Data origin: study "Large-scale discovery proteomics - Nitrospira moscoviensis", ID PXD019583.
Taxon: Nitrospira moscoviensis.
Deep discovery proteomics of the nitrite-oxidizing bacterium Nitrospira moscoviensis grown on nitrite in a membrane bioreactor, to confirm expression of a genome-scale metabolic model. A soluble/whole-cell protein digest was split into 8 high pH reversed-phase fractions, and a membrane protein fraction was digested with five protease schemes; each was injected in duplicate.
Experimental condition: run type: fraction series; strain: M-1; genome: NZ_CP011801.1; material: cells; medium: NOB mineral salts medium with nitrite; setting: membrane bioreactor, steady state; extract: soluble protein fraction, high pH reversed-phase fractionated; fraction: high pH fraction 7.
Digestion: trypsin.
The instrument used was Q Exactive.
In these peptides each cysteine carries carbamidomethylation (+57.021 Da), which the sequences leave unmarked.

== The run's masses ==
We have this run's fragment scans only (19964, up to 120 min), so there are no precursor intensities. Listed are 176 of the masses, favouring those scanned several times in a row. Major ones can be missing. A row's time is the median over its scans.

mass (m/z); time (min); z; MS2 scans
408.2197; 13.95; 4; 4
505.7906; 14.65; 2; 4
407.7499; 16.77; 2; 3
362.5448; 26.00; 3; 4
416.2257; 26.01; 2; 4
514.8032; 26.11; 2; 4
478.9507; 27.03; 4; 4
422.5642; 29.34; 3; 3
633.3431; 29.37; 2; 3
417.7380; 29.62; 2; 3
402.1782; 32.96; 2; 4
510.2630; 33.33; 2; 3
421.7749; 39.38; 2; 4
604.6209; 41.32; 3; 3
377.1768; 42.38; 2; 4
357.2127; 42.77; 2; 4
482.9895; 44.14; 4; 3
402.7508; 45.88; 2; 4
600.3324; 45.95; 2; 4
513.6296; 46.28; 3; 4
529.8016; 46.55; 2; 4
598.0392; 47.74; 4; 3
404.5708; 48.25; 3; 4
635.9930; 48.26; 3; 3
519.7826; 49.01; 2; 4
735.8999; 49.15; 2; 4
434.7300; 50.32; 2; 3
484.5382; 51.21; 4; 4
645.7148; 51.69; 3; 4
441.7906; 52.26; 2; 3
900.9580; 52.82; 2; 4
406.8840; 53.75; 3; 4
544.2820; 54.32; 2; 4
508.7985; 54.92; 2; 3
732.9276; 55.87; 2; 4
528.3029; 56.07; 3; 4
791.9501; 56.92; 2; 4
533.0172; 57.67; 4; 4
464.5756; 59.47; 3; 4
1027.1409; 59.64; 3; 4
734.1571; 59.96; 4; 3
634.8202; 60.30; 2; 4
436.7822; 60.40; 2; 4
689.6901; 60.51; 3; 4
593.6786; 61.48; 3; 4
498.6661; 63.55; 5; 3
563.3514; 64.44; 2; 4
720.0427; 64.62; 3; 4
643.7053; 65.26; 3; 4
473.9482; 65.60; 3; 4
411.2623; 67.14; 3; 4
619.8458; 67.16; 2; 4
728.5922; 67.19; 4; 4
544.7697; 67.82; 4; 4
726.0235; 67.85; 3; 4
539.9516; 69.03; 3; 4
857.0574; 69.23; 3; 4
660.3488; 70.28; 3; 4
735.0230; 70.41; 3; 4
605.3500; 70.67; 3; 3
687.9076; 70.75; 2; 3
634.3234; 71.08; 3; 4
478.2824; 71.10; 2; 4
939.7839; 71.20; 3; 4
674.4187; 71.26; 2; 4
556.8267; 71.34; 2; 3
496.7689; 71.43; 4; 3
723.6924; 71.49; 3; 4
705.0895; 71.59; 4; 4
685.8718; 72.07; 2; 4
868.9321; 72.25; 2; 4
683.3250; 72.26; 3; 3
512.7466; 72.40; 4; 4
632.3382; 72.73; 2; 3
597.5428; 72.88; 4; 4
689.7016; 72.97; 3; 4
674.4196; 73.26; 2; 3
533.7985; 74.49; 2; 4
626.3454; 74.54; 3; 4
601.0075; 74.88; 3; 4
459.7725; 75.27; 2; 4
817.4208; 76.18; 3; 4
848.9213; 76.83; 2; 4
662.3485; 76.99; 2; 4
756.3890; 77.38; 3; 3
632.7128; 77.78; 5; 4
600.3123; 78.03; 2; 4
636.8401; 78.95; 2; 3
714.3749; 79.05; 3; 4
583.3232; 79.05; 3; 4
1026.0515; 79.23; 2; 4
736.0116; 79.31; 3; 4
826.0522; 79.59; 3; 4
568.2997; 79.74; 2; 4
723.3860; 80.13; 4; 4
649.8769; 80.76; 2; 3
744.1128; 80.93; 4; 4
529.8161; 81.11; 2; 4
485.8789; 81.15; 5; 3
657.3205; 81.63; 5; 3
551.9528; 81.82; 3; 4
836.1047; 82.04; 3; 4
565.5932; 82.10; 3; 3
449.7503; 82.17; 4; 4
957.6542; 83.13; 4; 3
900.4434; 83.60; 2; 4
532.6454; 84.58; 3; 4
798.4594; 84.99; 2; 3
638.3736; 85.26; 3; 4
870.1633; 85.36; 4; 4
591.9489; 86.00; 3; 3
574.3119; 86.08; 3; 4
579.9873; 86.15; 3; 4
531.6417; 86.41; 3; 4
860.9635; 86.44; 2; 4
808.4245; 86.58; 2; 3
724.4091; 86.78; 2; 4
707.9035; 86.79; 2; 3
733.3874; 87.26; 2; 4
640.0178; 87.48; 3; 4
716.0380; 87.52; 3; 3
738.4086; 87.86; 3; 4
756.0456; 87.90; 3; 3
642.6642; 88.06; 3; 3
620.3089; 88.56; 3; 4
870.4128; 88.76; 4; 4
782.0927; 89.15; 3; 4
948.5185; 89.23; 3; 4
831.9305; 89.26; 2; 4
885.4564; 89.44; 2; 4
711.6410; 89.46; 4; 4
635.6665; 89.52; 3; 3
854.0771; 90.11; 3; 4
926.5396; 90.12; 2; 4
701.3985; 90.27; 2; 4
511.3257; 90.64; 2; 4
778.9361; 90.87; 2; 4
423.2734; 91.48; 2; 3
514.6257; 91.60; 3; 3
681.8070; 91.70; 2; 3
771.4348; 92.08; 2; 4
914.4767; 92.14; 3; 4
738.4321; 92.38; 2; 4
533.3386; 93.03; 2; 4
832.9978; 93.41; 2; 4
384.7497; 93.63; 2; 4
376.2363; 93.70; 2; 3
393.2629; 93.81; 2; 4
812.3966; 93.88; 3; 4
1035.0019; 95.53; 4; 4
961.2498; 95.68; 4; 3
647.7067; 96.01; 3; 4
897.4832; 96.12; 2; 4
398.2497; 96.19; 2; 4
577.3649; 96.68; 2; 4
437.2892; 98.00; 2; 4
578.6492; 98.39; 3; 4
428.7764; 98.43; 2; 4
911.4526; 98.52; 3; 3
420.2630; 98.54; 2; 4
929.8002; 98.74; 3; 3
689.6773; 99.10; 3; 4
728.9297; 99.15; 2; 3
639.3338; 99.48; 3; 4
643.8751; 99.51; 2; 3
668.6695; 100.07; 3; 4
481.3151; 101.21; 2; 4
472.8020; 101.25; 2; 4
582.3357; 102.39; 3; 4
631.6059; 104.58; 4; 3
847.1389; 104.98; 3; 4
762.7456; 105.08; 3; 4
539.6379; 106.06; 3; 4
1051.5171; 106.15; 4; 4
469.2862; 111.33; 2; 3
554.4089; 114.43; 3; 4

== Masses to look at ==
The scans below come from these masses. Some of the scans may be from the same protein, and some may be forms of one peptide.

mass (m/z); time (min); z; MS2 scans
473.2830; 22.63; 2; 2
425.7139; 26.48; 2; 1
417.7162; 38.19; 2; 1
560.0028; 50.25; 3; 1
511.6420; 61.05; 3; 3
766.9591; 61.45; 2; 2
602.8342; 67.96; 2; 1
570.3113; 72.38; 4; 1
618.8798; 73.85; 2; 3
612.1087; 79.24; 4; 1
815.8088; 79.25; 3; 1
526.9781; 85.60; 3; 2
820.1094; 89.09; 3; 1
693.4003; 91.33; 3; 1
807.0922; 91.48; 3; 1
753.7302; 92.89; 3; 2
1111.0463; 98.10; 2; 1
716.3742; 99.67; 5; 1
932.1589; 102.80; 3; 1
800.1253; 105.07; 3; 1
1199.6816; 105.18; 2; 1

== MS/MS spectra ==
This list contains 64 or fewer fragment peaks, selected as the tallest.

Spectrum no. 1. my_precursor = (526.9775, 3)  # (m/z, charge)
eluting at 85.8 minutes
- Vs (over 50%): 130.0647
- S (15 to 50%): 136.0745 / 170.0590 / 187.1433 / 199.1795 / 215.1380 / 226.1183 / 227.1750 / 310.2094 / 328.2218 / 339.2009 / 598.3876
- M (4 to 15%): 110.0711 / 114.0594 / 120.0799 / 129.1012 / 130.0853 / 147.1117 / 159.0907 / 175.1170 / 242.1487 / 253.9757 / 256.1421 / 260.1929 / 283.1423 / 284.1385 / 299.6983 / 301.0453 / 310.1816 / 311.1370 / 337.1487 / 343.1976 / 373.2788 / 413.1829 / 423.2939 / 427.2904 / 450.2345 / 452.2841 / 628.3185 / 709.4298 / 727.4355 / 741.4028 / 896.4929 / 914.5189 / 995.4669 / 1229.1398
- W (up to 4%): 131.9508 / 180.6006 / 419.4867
What each peak is: y1 at 147.1117 | y2 at 260.1929 | y3 at 373.2788 | y3²⁺ at 187.1433 | y5 at 598.3876 | y5²⁺ at 299.6983 | y6 at 727.4355 | b2 at 227.1750 | b3 at 328.2218 | y1-H2O at 129.1012 | y1-NH3 at 130.0853 | y6-H2O at 709.4298 | y7-NH3 at 896.4929 | b3-H2O at 310.2094 | b4-H2O at 423.2939 | a2 at 199.1795 | int IQP at 339.2009 | int TIQ at 343.1976 | int PWE at 413.1829 | int PQLI at 452.2841 | Imm-W at 159.0907
Top hit: LITIQPWEPQLIK
Certainty: very strong, 99%
Protein: Ribosome-recycling factor (frr, A0A0K2GB51)

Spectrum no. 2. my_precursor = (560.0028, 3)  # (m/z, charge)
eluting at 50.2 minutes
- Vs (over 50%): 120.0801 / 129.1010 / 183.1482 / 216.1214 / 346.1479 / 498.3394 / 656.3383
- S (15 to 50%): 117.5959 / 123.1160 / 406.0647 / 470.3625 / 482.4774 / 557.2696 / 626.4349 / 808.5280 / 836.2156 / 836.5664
What each peak is: y4 at 498.3394 | y5 at 626.4349 | y7 at 836.5664 | b5 at 557.2696 | b6 at 656.3383
Top hit: RDPSTVVSPIKPLRL
Certainty: strong, 90%
Protein: Putative Glyoxalase (NITMOv2_0014, A0A0K2G6A3)

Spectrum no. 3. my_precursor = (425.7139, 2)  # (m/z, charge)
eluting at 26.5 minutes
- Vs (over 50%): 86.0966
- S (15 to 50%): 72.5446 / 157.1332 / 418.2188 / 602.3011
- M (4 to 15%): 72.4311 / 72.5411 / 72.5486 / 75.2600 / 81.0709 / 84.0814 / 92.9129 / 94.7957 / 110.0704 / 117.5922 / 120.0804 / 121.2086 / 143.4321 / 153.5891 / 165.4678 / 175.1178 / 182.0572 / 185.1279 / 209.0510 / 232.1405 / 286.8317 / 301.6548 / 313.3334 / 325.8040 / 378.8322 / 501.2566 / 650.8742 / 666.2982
What each peak is: y1 at 175.1178 | y2 at 232.1405 | y3 at 418.2188 | y5 at 666.2982 | b2 at 185.1279 | y4-CH4SO at 501.2566 | y5-CH4SO at 602.3011 | a2 at 157.1332 | Imm-L/I at 86.0966
Top hit: LATM[Oxidation]WGR
Certainty: very strong, 99%
Protein: Heat shock protein, Hsp20 family (NITMOv2_3932, A0A0K2GI74)

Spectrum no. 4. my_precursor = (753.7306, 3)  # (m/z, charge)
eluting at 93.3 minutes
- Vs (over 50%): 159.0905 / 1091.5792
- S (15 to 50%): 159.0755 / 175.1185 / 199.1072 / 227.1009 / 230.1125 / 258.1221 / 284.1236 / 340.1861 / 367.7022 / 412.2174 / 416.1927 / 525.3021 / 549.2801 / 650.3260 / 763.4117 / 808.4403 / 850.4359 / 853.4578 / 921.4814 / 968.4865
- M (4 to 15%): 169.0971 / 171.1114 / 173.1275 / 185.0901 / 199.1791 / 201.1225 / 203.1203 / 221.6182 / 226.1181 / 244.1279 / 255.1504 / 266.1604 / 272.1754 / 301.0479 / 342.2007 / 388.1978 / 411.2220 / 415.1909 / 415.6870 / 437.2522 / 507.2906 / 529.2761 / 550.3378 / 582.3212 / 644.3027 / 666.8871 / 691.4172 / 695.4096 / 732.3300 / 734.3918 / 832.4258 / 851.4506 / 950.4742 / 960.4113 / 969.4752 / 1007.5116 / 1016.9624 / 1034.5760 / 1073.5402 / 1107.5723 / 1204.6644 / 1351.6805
What each peak is: y1 at 175.1185 | y3²⁺ at 203.1203 | y5 at 549.2801 | y6 at 650.3260 | y7 at 763.4117 | y8 at 850.4359 | y9 at 921.4814 | y10 at 1034.5760 | y11 at 1091.5792 | y12 at 1204.6644 | y13²⁺ at 666.8871 | y16²⁺ at 808.4403 | b2 at 159.0755 | b3 at 230.1125 | b4 at 416.1927 | b5 at 529.2761 | b6 at 644.3027 | y3-NH3 at 388.1978 | y8-H2O at 832.4258 | int PA at 169.0971 | int IG at 171.1114 | int SL-CO at 173.1275 | int SL at 201.1225 | int DK at 244.1279 | int AW at 258.1221 | int DPA at 284.1236 | int PADK at 412.2174 | int PADKI at 525.3021 | int PADKIG at 582.3212 | Imm-W at 159.0905
Top hit: TGAWLDPADKIGLASLTGSVMR
Certainty: very strong, 99%
Protein: Putative Peptidase M16 (NITMOv2_4602, A0A0K2GJE6)

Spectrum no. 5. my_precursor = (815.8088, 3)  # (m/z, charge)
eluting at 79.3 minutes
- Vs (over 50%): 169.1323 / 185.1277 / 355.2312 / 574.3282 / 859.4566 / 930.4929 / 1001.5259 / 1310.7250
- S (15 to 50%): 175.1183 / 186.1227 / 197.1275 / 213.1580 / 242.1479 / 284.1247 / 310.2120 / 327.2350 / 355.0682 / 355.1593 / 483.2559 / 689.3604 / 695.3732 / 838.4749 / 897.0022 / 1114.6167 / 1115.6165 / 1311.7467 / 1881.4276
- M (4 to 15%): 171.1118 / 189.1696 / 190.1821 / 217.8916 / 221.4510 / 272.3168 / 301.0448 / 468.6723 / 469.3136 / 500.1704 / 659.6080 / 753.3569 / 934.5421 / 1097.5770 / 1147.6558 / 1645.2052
What each peak is: y1 at 175.1183 | y6 at 574.3282 | y7 at 689.3604 | y9 at 859.4566 | y10 at 930.4929 | y11 at 1001.5259 | y12 at 1114.6167 | y14 at 1310.7250 | y19²⁺ at 897.0022 | b2 at 185.1277 | b4 at 355.2312 | y12-NH3 at 1097.5770 | a4 at 327.2350 | int PV-CO at 169.1323 | int IG at 171.1118 | int GK at 186.1227 | int PV at 197.1275 | int VL at 213.1580 | int AGI at 242.1479 | int PGE at 284.1247 | int PVL at 310.2120 | int PGEA at 355.1593 | int PGEAK at 483.2559 | y12 13C at 1115.6165
Top hit: ALIGLGKPGEAKPVLAAGIDAALSGR
Certainty: strong, 90%
Protein: Uncharacterized protein (NITMOv2_2447, A0A0K2GD27)

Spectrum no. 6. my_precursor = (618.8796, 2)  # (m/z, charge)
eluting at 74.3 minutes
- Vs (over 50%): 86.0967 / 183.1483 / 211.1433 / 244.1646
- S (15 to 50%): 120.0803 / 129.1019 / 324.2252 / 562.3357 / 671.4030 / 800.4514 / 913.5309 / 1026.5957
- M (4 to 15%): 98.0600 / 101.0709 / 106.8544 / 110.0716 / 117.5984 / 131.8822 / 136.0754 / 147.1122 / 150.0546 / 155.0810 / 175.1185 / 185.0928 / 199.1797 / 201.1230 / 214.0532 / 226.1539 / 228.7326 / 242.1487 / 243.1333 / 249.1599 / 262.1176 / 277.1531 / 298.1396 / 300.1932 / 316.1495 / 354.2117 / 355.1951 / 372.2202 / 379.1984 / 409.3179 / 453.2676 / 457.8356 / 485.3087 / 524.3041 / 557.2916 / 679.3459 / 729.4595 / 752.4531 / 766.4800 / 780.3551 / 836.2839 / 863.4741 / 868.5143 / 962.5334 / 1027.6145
What each peak is: y1 at 147.1122 | y2 at 244.1646 | y3 at 372.2202 | y4 at 485.3087 | y6 at 671.4030 | y7 at 800.4514 | y8 at 913.5309 | y10²⁺ at 562.3357 | b2 at 211.1433 | b3 at 324.2252 | b7 at 752.4531 | y1-H2O at 129.1019 | y2-H2O at 226.1539 | y3-H2O at 354.2117 | y3-NH3 at 355.1951 | a2 at 183.1483 | int LQ at 242.1487 | int IE at 243.1333 | int ESV-H2O at 298.1396 | int SVL at 300.1932 | int ESV at 316.1495 | int PLIE at 453.2676 | Imm-L/I at 86.0967 | Imm-Q at 101.0709
Top hit: IPLIESVLQPK
Certainty: very strong, 99%
Protein: Protein HflK (hflK, A0A0K2GI56)

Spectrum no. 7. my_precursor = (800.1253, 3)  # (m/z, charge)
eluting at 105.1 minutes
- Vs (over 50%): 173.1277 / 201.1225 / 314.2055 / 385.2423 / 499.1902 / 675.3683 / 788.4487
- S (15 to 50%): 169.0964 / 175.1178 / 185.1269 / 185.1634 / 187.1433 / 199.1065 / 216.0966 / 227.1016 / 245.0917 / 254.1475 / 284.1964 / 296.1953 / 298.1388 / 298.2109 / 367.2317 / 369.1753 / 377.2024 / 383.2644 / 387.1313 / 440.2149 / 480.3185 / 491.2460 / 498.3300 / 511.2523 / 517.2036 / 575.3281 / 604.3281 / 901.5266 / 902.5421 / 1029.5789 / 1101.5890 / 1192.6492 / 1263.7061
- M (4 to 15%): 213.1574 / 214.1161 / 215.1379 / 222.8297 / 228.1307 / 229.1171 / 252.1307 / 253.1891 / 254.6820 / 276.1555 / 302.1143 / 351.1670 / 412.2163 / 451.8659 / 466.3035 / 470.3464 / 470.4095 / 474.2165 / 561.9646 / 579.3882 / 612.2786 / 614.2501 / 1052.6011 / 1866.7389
What each peak is: y2 at 276.1555 | y3 at 377.2024 | y4 at 491.2460 | y5 at 604.3281 | y6 at 675.3683 | y7 at 788.4487 | y8 at 901.5266 | y9 at 1029.5789 | y10 at 1192.6492 | y11 at 1263.7061 | b2 at 201.1225 | b3 at 314.2055 | b4 at 385.2423 | b5 at 498.3300 | y4-NH3 at 474.2165 | b3-H2O at 296.1953 | b4-H2O at 367.2317 | b5-H2O at 480.3185 | b6-H2O at 579.3882 | a2 at 173.1277 | int IA at 185.1269 | int IV-CO at 185.1634 | int PE-CO at 199.1065 | int IV at 213.1574 | int AAA at 214.1161 | int NT at 216.0966 | int PE at 227.1016 | int AIV at 284.1964 | int PEA at 298.1388 | int IIA at 298.2109 | int PEAA at 369.1753 | int AIVV at 383.2644 | int PEAAA at 440.2149 | int PEAAAA at 511.2523
Top hit: SIIAIVVPEAAAAYQILALNTEK
Certainty: very strong, 99%
Protein: ParB-like N-terminal domain-containing protein (NITMOv2_0036, A0A0K2G6C6)

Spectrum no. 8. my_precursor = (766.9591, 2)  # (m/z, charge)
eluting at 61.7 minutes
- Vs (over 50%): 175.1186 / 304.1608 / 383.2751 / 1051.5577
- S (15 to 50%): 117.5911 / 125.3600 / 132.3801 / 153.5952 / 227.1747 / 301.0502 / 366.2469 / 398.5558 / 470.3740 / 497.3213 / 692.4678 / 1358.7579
What each peak is: y1 at 175.1186 | y2 at 304.1608 | b2 at 227.1747 | b3 at 383.2751 | b3-NH3 at 366.2469
Top hit: IIRVPLPPLTEER
Certainty: strong, 90%
Protein: Ribosome-recycling factor (frr, A0A0K2GB51)

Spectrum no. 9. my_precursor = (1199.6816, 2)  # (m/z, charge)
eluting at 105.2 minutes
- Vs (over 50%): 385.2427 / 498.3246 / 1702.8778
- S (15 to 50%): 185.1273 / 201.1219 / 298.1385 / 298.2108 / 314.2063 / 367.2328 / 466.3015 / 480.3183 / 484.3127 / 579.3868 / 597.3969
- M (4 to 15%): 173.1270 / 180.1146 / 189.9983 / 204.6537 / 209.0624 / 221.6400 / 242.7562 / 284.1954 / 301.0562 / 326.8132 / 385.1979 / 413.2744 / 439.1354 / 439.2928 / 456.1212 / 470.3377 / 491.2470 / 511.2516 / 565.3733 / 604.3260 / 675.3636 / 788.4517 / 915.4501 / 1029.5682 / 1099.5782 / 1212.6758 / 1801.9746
The same neutral mass as scan 7, at another charge and at about the same time. The peaks in common include scan 7's b2, b3, b4, b5, y4, y5, y6 and y7.
What each peak is: y4 at 491.2470 | y5 at 604.3260 | y6 at 675.3636 | y7 at 788.4517 | y16 at 1702.8778 | y17 at 1801.9746 | b2 at 201.1219 | b3 at 314.2063 | b4 at 385.2427 | b5 at 498.3246 | b6 at 597.3969 | b4-H2O at 367.2328 | b5-H2O at 480.3183 | b6-H2O at 579.3868 | a2 at 173.1270 | int IA at 185.1273 | int AIV at 284.1954 | int PEA at 298.1385 | int IIA at 298.2108 | int PEAAAA at 511.2516
Top hit: SIIAIVVPEAAAAYQILALNTEK
Certainty: strong, 90%
Protein: ParB-like N-terminal domain-containing protein (NITMOv2_0036, A0A0K2G6C6)

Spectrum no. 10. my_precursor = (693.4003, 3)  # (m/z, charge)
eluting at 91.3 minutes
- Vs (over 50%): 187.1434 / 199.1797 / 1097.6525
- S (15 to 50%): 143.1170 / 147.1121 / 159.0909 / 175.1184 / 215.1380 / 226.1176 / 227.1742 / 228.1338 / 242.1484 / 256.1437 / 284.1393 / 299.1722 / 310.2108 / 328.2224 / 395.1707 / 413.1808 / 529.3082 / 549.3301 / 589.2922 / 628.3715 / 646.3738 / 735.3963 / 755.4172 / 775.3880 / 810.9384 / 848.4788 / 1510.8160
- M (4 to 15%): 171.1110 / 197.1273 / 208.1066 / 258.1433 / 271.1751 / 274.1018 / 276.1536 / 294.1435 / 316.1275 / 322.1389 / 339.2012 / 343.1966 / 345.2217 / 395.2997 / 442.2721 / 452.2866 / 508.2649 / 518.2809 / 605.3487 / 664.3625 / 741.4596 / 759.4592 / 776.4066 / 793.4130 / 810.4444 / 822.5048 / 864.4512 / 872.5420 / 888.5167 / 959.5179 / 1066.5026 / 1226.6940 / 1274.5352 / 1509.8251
Relative to scan 1, the neutral mass is about 499.27 Da heavier. Recurring here: scan 1's b2, b3 and y1. Shifted by that mass, divided by the ion's charge: that scan's y2 to 759.4592 (y6 here), y3 to 872.5420 (y7 here), y5 to 1097.6525 (y9 here), y5²⁺ to 549.3301 (y9²⁺ here), y6 to 1226.6940 (y10 here).
What each peak is: y1 at 147.1121 | y2 at 276.1536 | y4 at 518.2809 | y5 at 646.3738 | y6 at 759.4592 | y7 at 872.5420 | y9 at 1097.6525 | y9²⁺ at 549.3301 | y10 at 1226.6940 | y12 at 1509.8251 | y12²⁺ at 755.4172 | b2 at 227.1742 | b3 at 328.2224 | y2-H2O at 258.1433 | y13-H2O²⁺ at 810.4444 | y13-NH3²⁺ at 810.9384 | b3-H2O at 310.2108 | a2 at 199.1797 | int IT-CO at 187.1434 | int IT-H2O at 197.1273 | int IT at 215.1380 | int QP at 226.1176 | int IQ at 242.1484 | int PW-CO at 256.1437 | int PW at 284.1393 | int WE at 316.1275 | int IQP at 339.2012 | int TIQ at 343.1966 | int PWE-H2O at 395.1707 | int PWE at 413.1808 | int PQLI at 452.2866 | Imm-W at 159.0909 | y12 13C at 1510.8160
Top hit: LITIQPWEPQLIKEIEK
Certainty: very strong, 99%
Protein: Ribosome-recycling factor (frr, A0A0K2GB51)

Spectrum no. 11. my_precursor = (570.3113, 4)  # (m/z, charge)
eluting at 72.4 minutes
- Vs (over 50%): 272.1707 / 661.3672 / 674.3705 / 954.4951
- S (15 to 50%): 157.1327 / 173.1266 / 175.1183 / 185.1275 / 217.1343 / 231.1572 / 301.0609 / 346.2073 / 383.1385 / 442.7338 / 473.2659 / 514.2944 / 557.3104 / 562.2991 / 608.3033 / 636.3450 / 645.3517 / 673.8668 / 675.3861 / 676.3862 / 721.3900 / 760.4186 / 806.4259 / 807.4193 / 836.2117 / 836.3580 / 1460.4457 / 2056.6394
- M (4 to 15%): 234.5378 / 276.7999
What each peak is: y1 at 175.1183 | y2 at 272.1707 | y4 at 514.2944 | y5 at 661.3672 | y16³⁺ at 562.2991 | b9²⁺ at 473.2659 | b13²⁺ at 645.3517 | b14²⁺ at 673.8668 | b11-H2O²⁺ at 557.3104 | b13-H2O²⁺ at 636.3450
Top hit: GRLPGIVHDVSASGATVFLEPR
Certainty: strong, 90%
Protein: Endonuclease MutS2 (mutS, A0A0K2GA17)

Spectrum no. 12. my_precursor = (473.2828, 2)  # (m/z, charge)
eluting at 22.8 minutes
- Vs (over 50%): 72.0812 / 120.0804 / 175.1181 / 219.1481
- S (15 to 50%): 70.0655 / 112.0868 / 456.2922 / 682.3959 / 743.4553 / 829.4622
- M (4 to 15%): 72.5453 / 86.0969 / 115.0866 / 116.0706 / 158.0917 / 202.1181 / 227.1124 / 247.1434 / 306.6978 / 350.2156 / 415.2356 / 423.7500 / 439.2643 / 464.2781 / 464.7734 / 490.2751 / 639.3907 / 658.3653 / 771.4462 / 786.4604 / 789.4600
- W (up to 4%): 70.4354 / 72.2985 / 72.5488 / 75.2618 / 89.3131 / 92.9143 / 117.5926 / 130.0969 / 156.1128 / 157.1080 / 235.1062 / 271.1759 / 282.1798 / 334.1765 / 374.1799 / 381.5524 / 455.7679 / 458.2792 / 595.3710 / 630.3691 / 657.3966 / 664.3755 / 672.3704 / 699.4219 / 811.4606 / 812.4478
What each peak is: y1 at 175.1181 | y4 at 456.2922 | y5²⁺ at 306.6978 | y6 at 699.4219 | y6²⁺ at 350.2156 | y7²⁺ at 423.7500 | b2 at 247.1434 | b3 at 334.1765 | b4 at 490.2751 | b6 at 658.3653 | b7 at 771.4462 | y1-H2O at 157.1080 | y1-NH3 at 158.0917 | y2-NH3 at 271.1759 | y4-NH3 at 439.2643 | y5-NH3 at 595.3710 | y6-NH3 at 682.3959 | y7-NH3 at 829.4622 | y7-NH3²⁺ at 415.2356 | a2 at 219.1481 | a6 at 630.3691 | a7 at 743.4553 | prec-H2O²⁺ at 464.2781 | prec-NH3²⁺ at 464.7734 | int FS at 235.1062 | int PAL at 282.1798 | Imm-P at 70.0655 | Imm-V at 72.0812 | Imm-L/I at 86.0969 | Imm-R-NH3 at 112.0868 | Imm-F at 120.0804
Top hit: VFSRPALR
Certainty: very strong, 99%
Protein: Heat shock protein, Hsp20 family (NITMOv2_2089, A0A0K2GC20)

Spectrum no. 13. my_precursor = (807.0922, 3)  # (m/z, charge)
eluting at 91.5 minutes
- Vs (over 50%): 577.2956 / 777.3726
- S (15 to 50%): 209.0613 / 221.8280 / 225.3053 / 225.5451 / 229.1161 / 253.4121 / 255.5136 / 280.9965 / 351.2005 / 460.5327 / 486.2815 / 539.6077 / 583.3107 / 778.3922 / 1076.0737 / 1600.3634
What each peak is: y3 at 351.2005 | y5 at 577.2956 | y7 at 777.3726 | b2 at 229.1161
Top hit: LDVAGGPPHSLILMQLAEPEGFK
Certainty: weak, 60%
Protein: Putative Phosphotransferase (NITMOv2_3741, A0A0K2GHM3), if the peptide is right

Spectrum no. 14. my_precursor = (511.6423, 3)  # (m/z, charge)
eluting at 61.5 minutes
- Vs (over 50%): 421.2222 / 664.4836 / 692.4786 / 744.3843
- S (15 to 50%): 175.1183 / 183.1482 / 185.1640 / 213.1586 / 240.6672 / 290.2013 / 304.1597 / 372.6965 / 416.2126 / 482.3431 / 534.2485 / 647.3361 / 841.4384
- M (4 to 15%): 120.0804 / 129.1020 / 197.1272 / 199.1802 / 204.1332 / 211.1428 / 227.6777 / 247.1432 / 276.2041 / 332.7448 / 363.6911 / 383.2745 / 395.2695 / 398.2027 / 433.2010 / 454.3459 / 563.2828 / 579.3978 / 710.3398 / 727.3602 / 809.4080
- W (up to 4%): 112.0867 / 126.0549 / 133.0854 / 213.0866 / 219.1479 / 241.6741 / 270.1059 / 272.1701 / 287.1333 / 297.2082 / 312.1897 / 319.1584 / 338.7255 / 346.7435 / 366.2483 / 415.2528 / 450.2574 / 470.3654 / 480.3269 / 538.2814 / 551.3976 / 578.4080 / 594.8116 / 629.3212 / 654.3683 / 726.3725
The same neutral mass as scan 8, at another charge and at about the same time. Shared peaks include scan 8's b3, y1 and y2.
What each peak is: y1 at 175.1183 | y2 at 304.1597 | y3 at 433.2010 | y4 at 534.2485 | y5 at 647.3361 | y6 at 744.3843 | y6²⁺ at 372.6965 | y7 at 841.4384 | y7²⁺ at 421.2222 | b3 at 383.2745 | b4 at 482.3431 | b4²⁺ at 241.6741 | b5 at 579.3978 | b5²⁺ at 290.2013 | b6 at 692.4786 | b6²⁺ at 346.7435 | b7²⁺ at 395.2695 | y2-NH3 at 287.1333 | y5-H2O at 629.3212 | y6-H2O at 726.3725 | y6-NH3 at 727.3602 | y6-H2O²⁺ at 363.6911 | b3-NH3 at 366.2483 | a2 at 199.1802 | a4 at 454.3459 | a5 at 551.3976 | a6 at 664.4836 | int PL-CO at 183.1482 | int VP at 197.1272 | int PL at 211.1428 | int PLT at 312.1897 | int PPLTE at 538.2814 | Imm-R-NH3 at 112.0867
Top hit: IIRVPLPPLTEER
Certainty: very strong, 99%
Protein: Ribosome-recycling factor (frr, A0A0K2GB51)

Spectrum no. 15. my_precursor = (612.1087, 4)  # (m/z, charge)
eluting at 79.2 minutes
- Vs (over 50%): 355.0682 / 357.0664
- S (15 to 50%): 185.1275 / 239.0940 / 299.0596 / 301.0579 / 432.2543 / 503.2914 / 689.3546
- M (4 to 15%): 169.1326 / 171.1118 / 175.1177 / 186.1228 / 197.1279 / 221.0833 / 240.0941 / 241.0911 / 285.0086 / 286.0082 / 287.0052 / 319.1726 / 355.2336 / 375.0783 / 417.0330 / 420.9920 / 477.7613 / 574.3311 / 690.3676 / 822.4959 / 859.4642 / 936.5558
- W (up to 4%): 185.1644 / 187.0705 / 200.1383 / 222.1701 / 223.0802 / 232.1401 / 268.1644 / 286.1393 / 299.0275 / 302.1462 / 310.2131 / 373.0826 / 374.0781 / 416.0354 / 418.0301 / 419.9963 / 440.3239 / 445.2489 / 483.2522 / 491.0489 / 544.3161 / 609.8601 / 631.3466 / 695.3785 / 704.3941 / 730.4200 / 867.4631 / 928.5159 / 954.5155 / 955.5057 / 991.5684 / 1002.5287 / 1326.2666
The same neutral mass as scan 5, at another charge and at about the same time. Shared peaks include scan 5's b2, b4, y1, y6, y7 and y9.
What each peak is: y1 at 175.1177 | y2 at 232.1401 | y3 at 319.1726 | y4 at 432.2543 | y5 at 503.2914 | y6 at 574.3311 | y7 at 689.3546 | y9 at 859.4642 | b2 at 185.1275 | b4 at 355.2336 | b10 at 936.5558 | b18²⁺ at 822.4959 | y3-NH3 at 302.1462 | int GID at 286.1393 | int PVL at 310.2131 | int PGEAK at 483.2522
Top hit: ALIGLGKPGEAKPVLAAGIDAALSGR
Certainty: strong, 90%
Protein: Uncharacterized protein (NITMOv2_2447, A0A0K2GD27)

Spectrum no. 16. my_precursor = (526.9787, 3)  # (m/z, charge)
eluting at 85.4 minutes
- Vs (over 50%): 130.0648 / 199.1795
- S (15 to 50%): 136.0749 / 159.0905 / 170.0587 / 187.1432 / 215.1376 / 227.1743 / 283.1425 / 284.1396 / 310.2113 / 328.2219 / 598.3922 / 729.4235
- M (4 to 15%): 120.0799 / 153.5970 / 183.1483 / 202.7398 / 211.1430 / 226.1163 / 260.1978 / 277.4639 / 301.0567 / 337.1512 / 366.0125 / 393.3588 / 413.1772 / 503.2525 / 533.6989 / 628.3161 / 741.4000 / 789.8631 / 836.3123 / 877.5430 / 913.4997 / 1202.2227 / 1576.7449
Same precursor as scan 1 and at about the same time. Shared peaks include scan 1's b2, b3, y2, y3²⁺ and y5.
What each peak is: y2 at 260.1978 | y3²⁺ at 187.1432 | y5 at 598.3922 | y7 at 913.4997 | b2 at 227.1743 | b3 at 328.2219 | b3-H2O at 310.2113 | a2 at 199.1795 | int PWE at 413.1772 | Imm-W at 159.0905
Top hit: LITIQPWEPQLIK
Certainty: very strong, 99%
Protein: Ribosome-recycling factor (frr, A0A0K2GB51)

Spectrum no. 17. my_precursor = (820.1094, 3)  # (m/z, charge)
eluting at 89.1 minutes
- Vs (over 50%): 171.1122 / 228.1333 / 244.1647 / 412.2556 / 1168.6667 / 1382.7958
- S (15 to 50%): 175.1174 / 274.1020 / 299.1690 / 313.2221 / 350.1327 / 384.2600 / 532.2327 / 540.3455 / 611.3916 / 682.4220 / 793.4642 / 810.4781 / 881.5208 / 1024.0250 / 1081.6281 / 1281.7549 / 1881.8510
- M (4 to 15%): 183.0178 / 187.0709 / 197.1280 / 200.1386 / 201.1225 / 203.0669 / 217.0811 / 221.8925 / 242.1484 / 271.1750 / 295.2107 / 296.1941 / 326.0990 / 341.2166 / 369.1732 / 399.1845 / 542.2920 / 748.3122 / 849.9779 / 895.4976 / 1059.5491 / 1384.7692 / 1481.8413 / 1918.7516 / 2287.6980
What each peak is: y2 at 244.1647 | y5 at 540.3455 | y6 at 611.3916 | y7 at 682.4220 | y8 at 810.4781 | y9 at 881.5208 | y11 at 1081.6281 | y12 at 1168.6667 | y13 at 1281.7549 | y14 at 1382.7958 | y15 at 1481.8413 | y21²⁺ at 1059.5491 | b2 at 171.1122 | b3 at 228.1333 | b4 at 341.2166 | b5 at 412.2556 | b21²⁺ at 1024.0250 | y8-NH3 at 793.4642 | a3 at 200.1386 | a4 at 313.2221 | a5 at 384.2600 | int AD at 187.0709 | int TV at 201.1225 | int DS at 203.0669 | int DT at 217.0811 | int GIA at 242.1484 | int AAK at 271.1750 | int ADS at 274.1020 | int DSF at 350.1327
Top hit: GLGIADSFDTVTISSLAQAAKPAPK
Certainty: very strong, 99%
Protein: Haloacid dehalogenase, subfamily IA (NITMOv2_2468, A0A0K2GD49)

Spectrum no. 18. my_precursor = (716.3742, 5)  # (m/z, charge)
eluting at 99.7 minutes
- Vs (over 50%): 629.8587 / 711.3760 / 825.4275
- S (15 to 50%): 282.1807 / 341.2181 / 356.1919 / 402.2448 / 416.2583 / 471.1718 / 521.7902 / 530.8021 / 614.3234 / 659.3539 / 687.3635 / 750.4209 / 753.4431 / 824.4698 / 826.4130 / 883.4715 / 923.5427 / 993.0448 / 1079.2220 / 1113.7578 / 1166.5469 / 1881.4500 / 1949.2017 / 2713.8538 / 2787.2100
What each peak is: y4 at 416.2583 | y7 at 753.4431 | y8 at 824.4698 | y9 at 923.5427 | y10²⁺ at 530.8021 | y12²⁺ at 629.8587 | y13²⁺ at 687.3635 | y19²⁺ at 993.0448 | y10-H2O²⁺ at 521.7902 | int VQL at 341.2181
Top hit: ILQEGGNMAEAVEHLTVAVQLDPTHVASHLALGR selected as M+1
Certainty: weak, 50%
Also possible: ILQEGGN[Deamidated]MAEAVEHLTVAVQLDPTHVASHLALGR (very weak, 5%)
Protein: Uncharacterized protein (NITMOv2_2447, A0A0K2GD27), if the peptide is right

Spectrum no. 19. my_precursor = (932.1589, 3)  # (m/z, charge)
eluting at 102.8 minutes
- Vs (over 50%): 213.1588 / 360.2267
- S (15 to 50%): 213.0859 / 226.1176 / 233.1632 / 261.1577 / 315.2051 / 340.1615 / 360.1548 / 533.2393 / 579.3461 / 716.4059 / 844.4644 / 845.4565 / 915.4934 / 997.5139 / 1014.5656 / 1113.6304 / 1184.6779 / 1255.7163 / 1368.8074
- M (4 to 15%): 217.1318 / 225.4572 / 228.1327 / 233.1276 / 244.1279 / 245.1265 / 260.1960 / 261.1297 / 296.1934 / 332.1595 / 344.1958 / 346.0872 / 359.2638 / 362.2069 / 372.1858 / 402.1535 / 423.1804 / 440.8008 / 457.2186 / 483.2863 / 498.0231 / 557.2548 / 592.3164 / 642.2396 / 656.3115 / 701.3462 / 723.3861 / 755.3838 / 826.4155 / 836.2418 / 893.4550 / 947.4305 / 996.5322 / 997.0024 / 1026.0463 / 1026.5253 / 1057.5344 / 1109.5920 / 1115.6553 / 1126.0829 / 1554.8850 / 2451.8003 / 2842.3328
What each peak is: y2 at 260.1960 | y3 at 359.2638 | y5 at 579.3461 | y6 at 716.4059 | y8 at 844.4644 | y9 at 915.4934 | y10 at 1014.5656 | y11 at 1113.6304 | y12 at 1184.6779 | y13 at 1255.7163 | y14 at 1368.8074 | y16 at 1554.8850 | b2 at 213.1588 | b3 at 360.2267 | int VAG at 228.1327 | int IF-CO at 233.1632 | int IF at 261.1577 | int FLT-H2O at 344.1958 | int DDD at 346.0872 | int FLT at 362.2069 | int HGYV at 457.2186
Top hit: VIFLTSYADDDSVLAAVVAGAHGYVLK
Certainty: very strong, 99%
Protein: Transcriptional regulatory protein DevR (DosR) (devR, A0A0K2G6X7)

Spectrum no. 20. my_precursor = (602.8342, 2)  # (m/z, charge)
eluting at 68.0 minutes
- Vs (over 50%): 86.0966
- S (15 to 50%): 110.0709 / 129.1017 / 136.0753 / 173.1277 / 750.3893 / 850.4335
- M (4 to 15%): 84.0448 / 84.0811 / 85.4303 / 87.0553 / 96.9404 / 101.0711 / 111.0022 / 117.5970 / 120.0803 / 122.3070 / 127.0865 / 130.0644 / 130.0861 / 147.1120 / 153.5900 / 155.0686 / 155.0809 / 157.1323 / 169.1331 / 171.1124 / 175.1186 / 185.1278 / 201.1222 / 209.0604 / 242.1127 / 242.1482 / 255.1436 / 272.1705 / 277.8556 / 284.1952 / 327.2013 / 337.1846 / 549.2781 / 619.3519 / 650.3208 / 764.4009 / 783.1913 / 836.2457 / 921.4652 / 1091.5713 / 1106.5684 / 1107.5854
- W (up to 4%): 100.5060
Compared with scan 4, this peptide measures about 1054.52 Da lighter. Shared peaks include scan 4's y1, y5, y6, y8, y9 and y11.
What each peak is: y1 at 175.1186 | y5 at 549.2781 | y6 at 650.3208 | y8 at 850.4335 | y9 at 921.4652 | y11 at 1091.5713 | b2 at 171.1124 | b3 at 284.1952 | int GLA at 242.1482 | Imm-L/I at 86.0966
Top hit: IGLASLTGSVMR
Certainty: strong, 90%
Protein: Putative Peptidase M16 (NITMOv2_4602, A0A0K2GJE6)

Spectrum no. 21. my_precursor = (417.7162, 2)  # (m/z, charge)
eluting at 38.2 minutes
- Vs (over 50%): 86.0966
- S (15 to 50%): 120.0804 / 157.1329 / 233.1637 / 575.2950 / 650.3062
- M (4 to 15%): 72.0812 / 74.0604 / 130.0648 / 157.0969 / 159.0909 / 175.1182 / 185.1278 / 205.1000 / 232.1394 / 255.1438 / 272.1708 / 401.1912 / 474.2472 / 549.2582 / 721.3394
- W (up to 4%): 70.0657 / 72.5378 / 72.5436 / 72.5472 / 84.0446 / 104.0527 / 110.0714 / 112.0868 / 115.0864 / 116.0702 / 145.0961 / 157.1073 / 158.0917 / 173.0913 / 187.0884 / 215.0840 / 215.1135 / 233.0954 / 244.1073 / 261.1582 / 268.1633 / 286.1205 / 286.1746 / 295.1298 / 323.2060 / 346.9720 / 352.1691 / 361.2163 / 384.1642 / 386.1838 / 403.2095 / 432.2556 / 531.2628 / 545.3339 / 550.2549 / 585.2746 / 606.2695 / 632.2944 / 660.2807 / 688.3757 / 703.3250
Relative to scan 3, the neutral mass is about 16.00 Da lighter. The peaks in common include that scan's b2, y1 and y2. Shifted by that mass: that scan's y5 to 650.3062.
What each peak is: y1 at 175.1182 | y2 at 232.1394 | y4 at 549.2582 | y5 at 650.3062 | y6 at 721.3394 | b2 at 185.1278 | b3 at 286.1746 | y1-H2O at 157.1073 | y1-NH3 at 158.0917 | y2-NH3 at 215.1135 | y3-NH3 at 401.1912 | y5-H2O at 632.2944 | y6-H2O at 703.3250 | y6-H2O²⁺ at 352.1691 | b3-H2O at 268.1633 | a2 at 157.1329 | int AT-CO at 145.0961 | int AT at 173.0913 | int TM-CO at 205.1000 | int TM-H2O at 215.0840 | int TM at 233.0954 | int WG at 244.1073 | Imm-T at 74.0604 | Imm-L/I at 86.0966 | Imm-M at 104.0527 | Imm-R-NH3 at 112.0868 | Imm-W at 159.0909
Top hit: LATMWGR
Certainty: very strong, 99%
Protein: Heat shock protein, Hsp20 family (NITMOv2_3932, A0A0K2GI74)
Apparently also in the isolation window: FLTAMPR (2+, m/z 418.23): b2 at 261.1582 | y2 at 272.1708 | y3 at 403.2095 | y4 at 474.2472 | y5 at 575.2950 | y6 at 688.3757

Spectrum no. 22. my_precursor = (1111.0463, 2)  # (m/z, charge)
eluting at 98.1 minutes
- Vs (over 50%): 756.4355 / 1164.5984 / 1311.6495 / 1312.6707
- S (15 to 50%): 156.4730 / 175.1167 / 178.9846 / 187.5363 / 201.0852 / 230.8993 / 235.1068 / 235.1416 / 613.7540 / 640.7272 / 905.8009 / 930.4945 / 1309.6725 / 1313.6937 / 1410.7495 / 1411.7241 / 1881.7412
What each peak is: y1 at 175.1167 | y7 at 756.4355 | y9 at 930.4945 | y11 at 1164.5984 | y12 at 1311.6495 | y13 at 1410.7495 | b2 at 201.0852 | int AY at 235.1068
Top hit: EAYVNSFVFSFSSPSAIVNR
Certainty: strong, 90%
Protein: Putative Peptidase M16 (NITMOv2_4602, A0A0K2GJE6)

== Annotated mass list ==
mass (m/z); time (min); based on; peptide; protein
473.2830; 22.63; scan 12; VFSRPALR; Heat shock protein, Hsp20 family (A0A0K2GC20)
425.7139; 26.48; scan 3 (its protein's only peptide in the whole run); LATM[Oxidation]WGR; Heat shock protein, Hsp20 family (A0A0K2GI74) (rests on one peptide)
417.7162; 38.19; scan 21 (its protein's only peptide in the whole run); LATMWGR; Heat shock protein, Hsp20 family (A0A0K2GI74) (rests on one peptide)
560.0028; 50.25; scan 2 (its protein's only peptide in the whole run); RDPSTVVSPIKPLRL; Putative Glyoxalase (A0A0K2G6A3) (rests on one peptide)
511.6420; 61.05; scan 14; IIRVPLPPLTEER; frr
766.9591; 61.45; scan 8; IIRVPLPPLTEER; frr
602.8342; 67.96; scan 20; IGLASLTGSVMR; Putative Peptidase M16 (A0A0K2GJE6)
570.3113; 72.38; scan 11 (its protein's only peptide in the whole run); GRLPGIVHDVSASGATVFLEPR; mutS (rests on one peptide)
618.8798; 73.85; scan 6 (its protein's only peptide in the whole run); IPLIESVLQPK; hflK (rests on one peptide)
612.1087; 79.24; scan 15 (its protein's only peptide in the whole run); ALIGLGKPGEAKPVLAAGIDAALSGR; Uncharacterized protein (A0A0K2GD27) (rests on one peptide)
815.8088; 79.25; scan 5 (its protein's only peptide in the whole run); ALIGLGKPGEAKPVLAAGIDAALSGR; Uncharacterized protein (A0A0K2GD27) (rests on one peptide)
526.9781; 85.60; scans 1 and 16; LITIQPWEPQLIK; frr
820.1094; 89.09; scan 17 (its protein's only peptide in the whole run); GLGIADSFDTVTISSLAQAAKPAPK; Haloacid dehalogenase, subfamily IA (A0A0K2GD49) (rests on one peptide)
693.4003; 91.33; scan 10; LITIQPWEPQLIKEIEK; frr
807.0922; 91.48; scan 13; LDVAGGPPHSLILMQLAEPEGFK (uncertain); Putative Phosphotransferase (A0A0K2GHM3), if the peptide is right
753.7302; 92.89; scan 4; TGAWLDPADKIGLASLTGSVMR; Putative Peptidase M16 (A0A0K2GJE6)
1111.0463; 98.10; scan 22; EAYVNSFVFSFSSPSAIVNR; Putative Peptidase M16 (A0A0K2GJE6)
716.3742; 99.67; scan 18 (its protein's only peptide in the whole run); ILQEGGNMAEAVEHLTVAVQLDPTHVASHLALGR selected as M+1 (uncertain); Uncharacterized protein (A0A0K2GD27), if the peptide is right (rests on one peptide)
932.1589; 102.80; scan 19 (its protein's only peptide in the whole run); VIFLTSYADDDSVLAAVVAGAHGYVLK; devR (rests on one peptide)
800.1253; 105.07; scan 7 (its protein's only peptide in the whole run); SIIAIVVPEAAAAYQILALNTEK; ParB-like N-terminal domain-containing protein (A0A0K2G6C6) (rests on one peptide)
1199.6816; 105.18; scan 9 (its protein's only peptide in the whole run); SIIAIVVPEAAAAYQILALNTEK; ParB-like N-terminal domain-containing protein (A0A0K2G6C6) (rests on one peptide)

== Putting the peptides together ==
- Scans 1, 8, 10, 14 and 16: 3 peptides of Ribosome-recycling factor (frr, A0A0K2GB51). These scans cover residues 66-82 and 99-111 of its 187 residues.
- Scans 4, 20 and 22: 3 peptides of Putative Peptidase M16 (NITMOv2_4602, A0A0K2GJE6). These scans cover residues 89-110 and 401-420 of its 492 residues.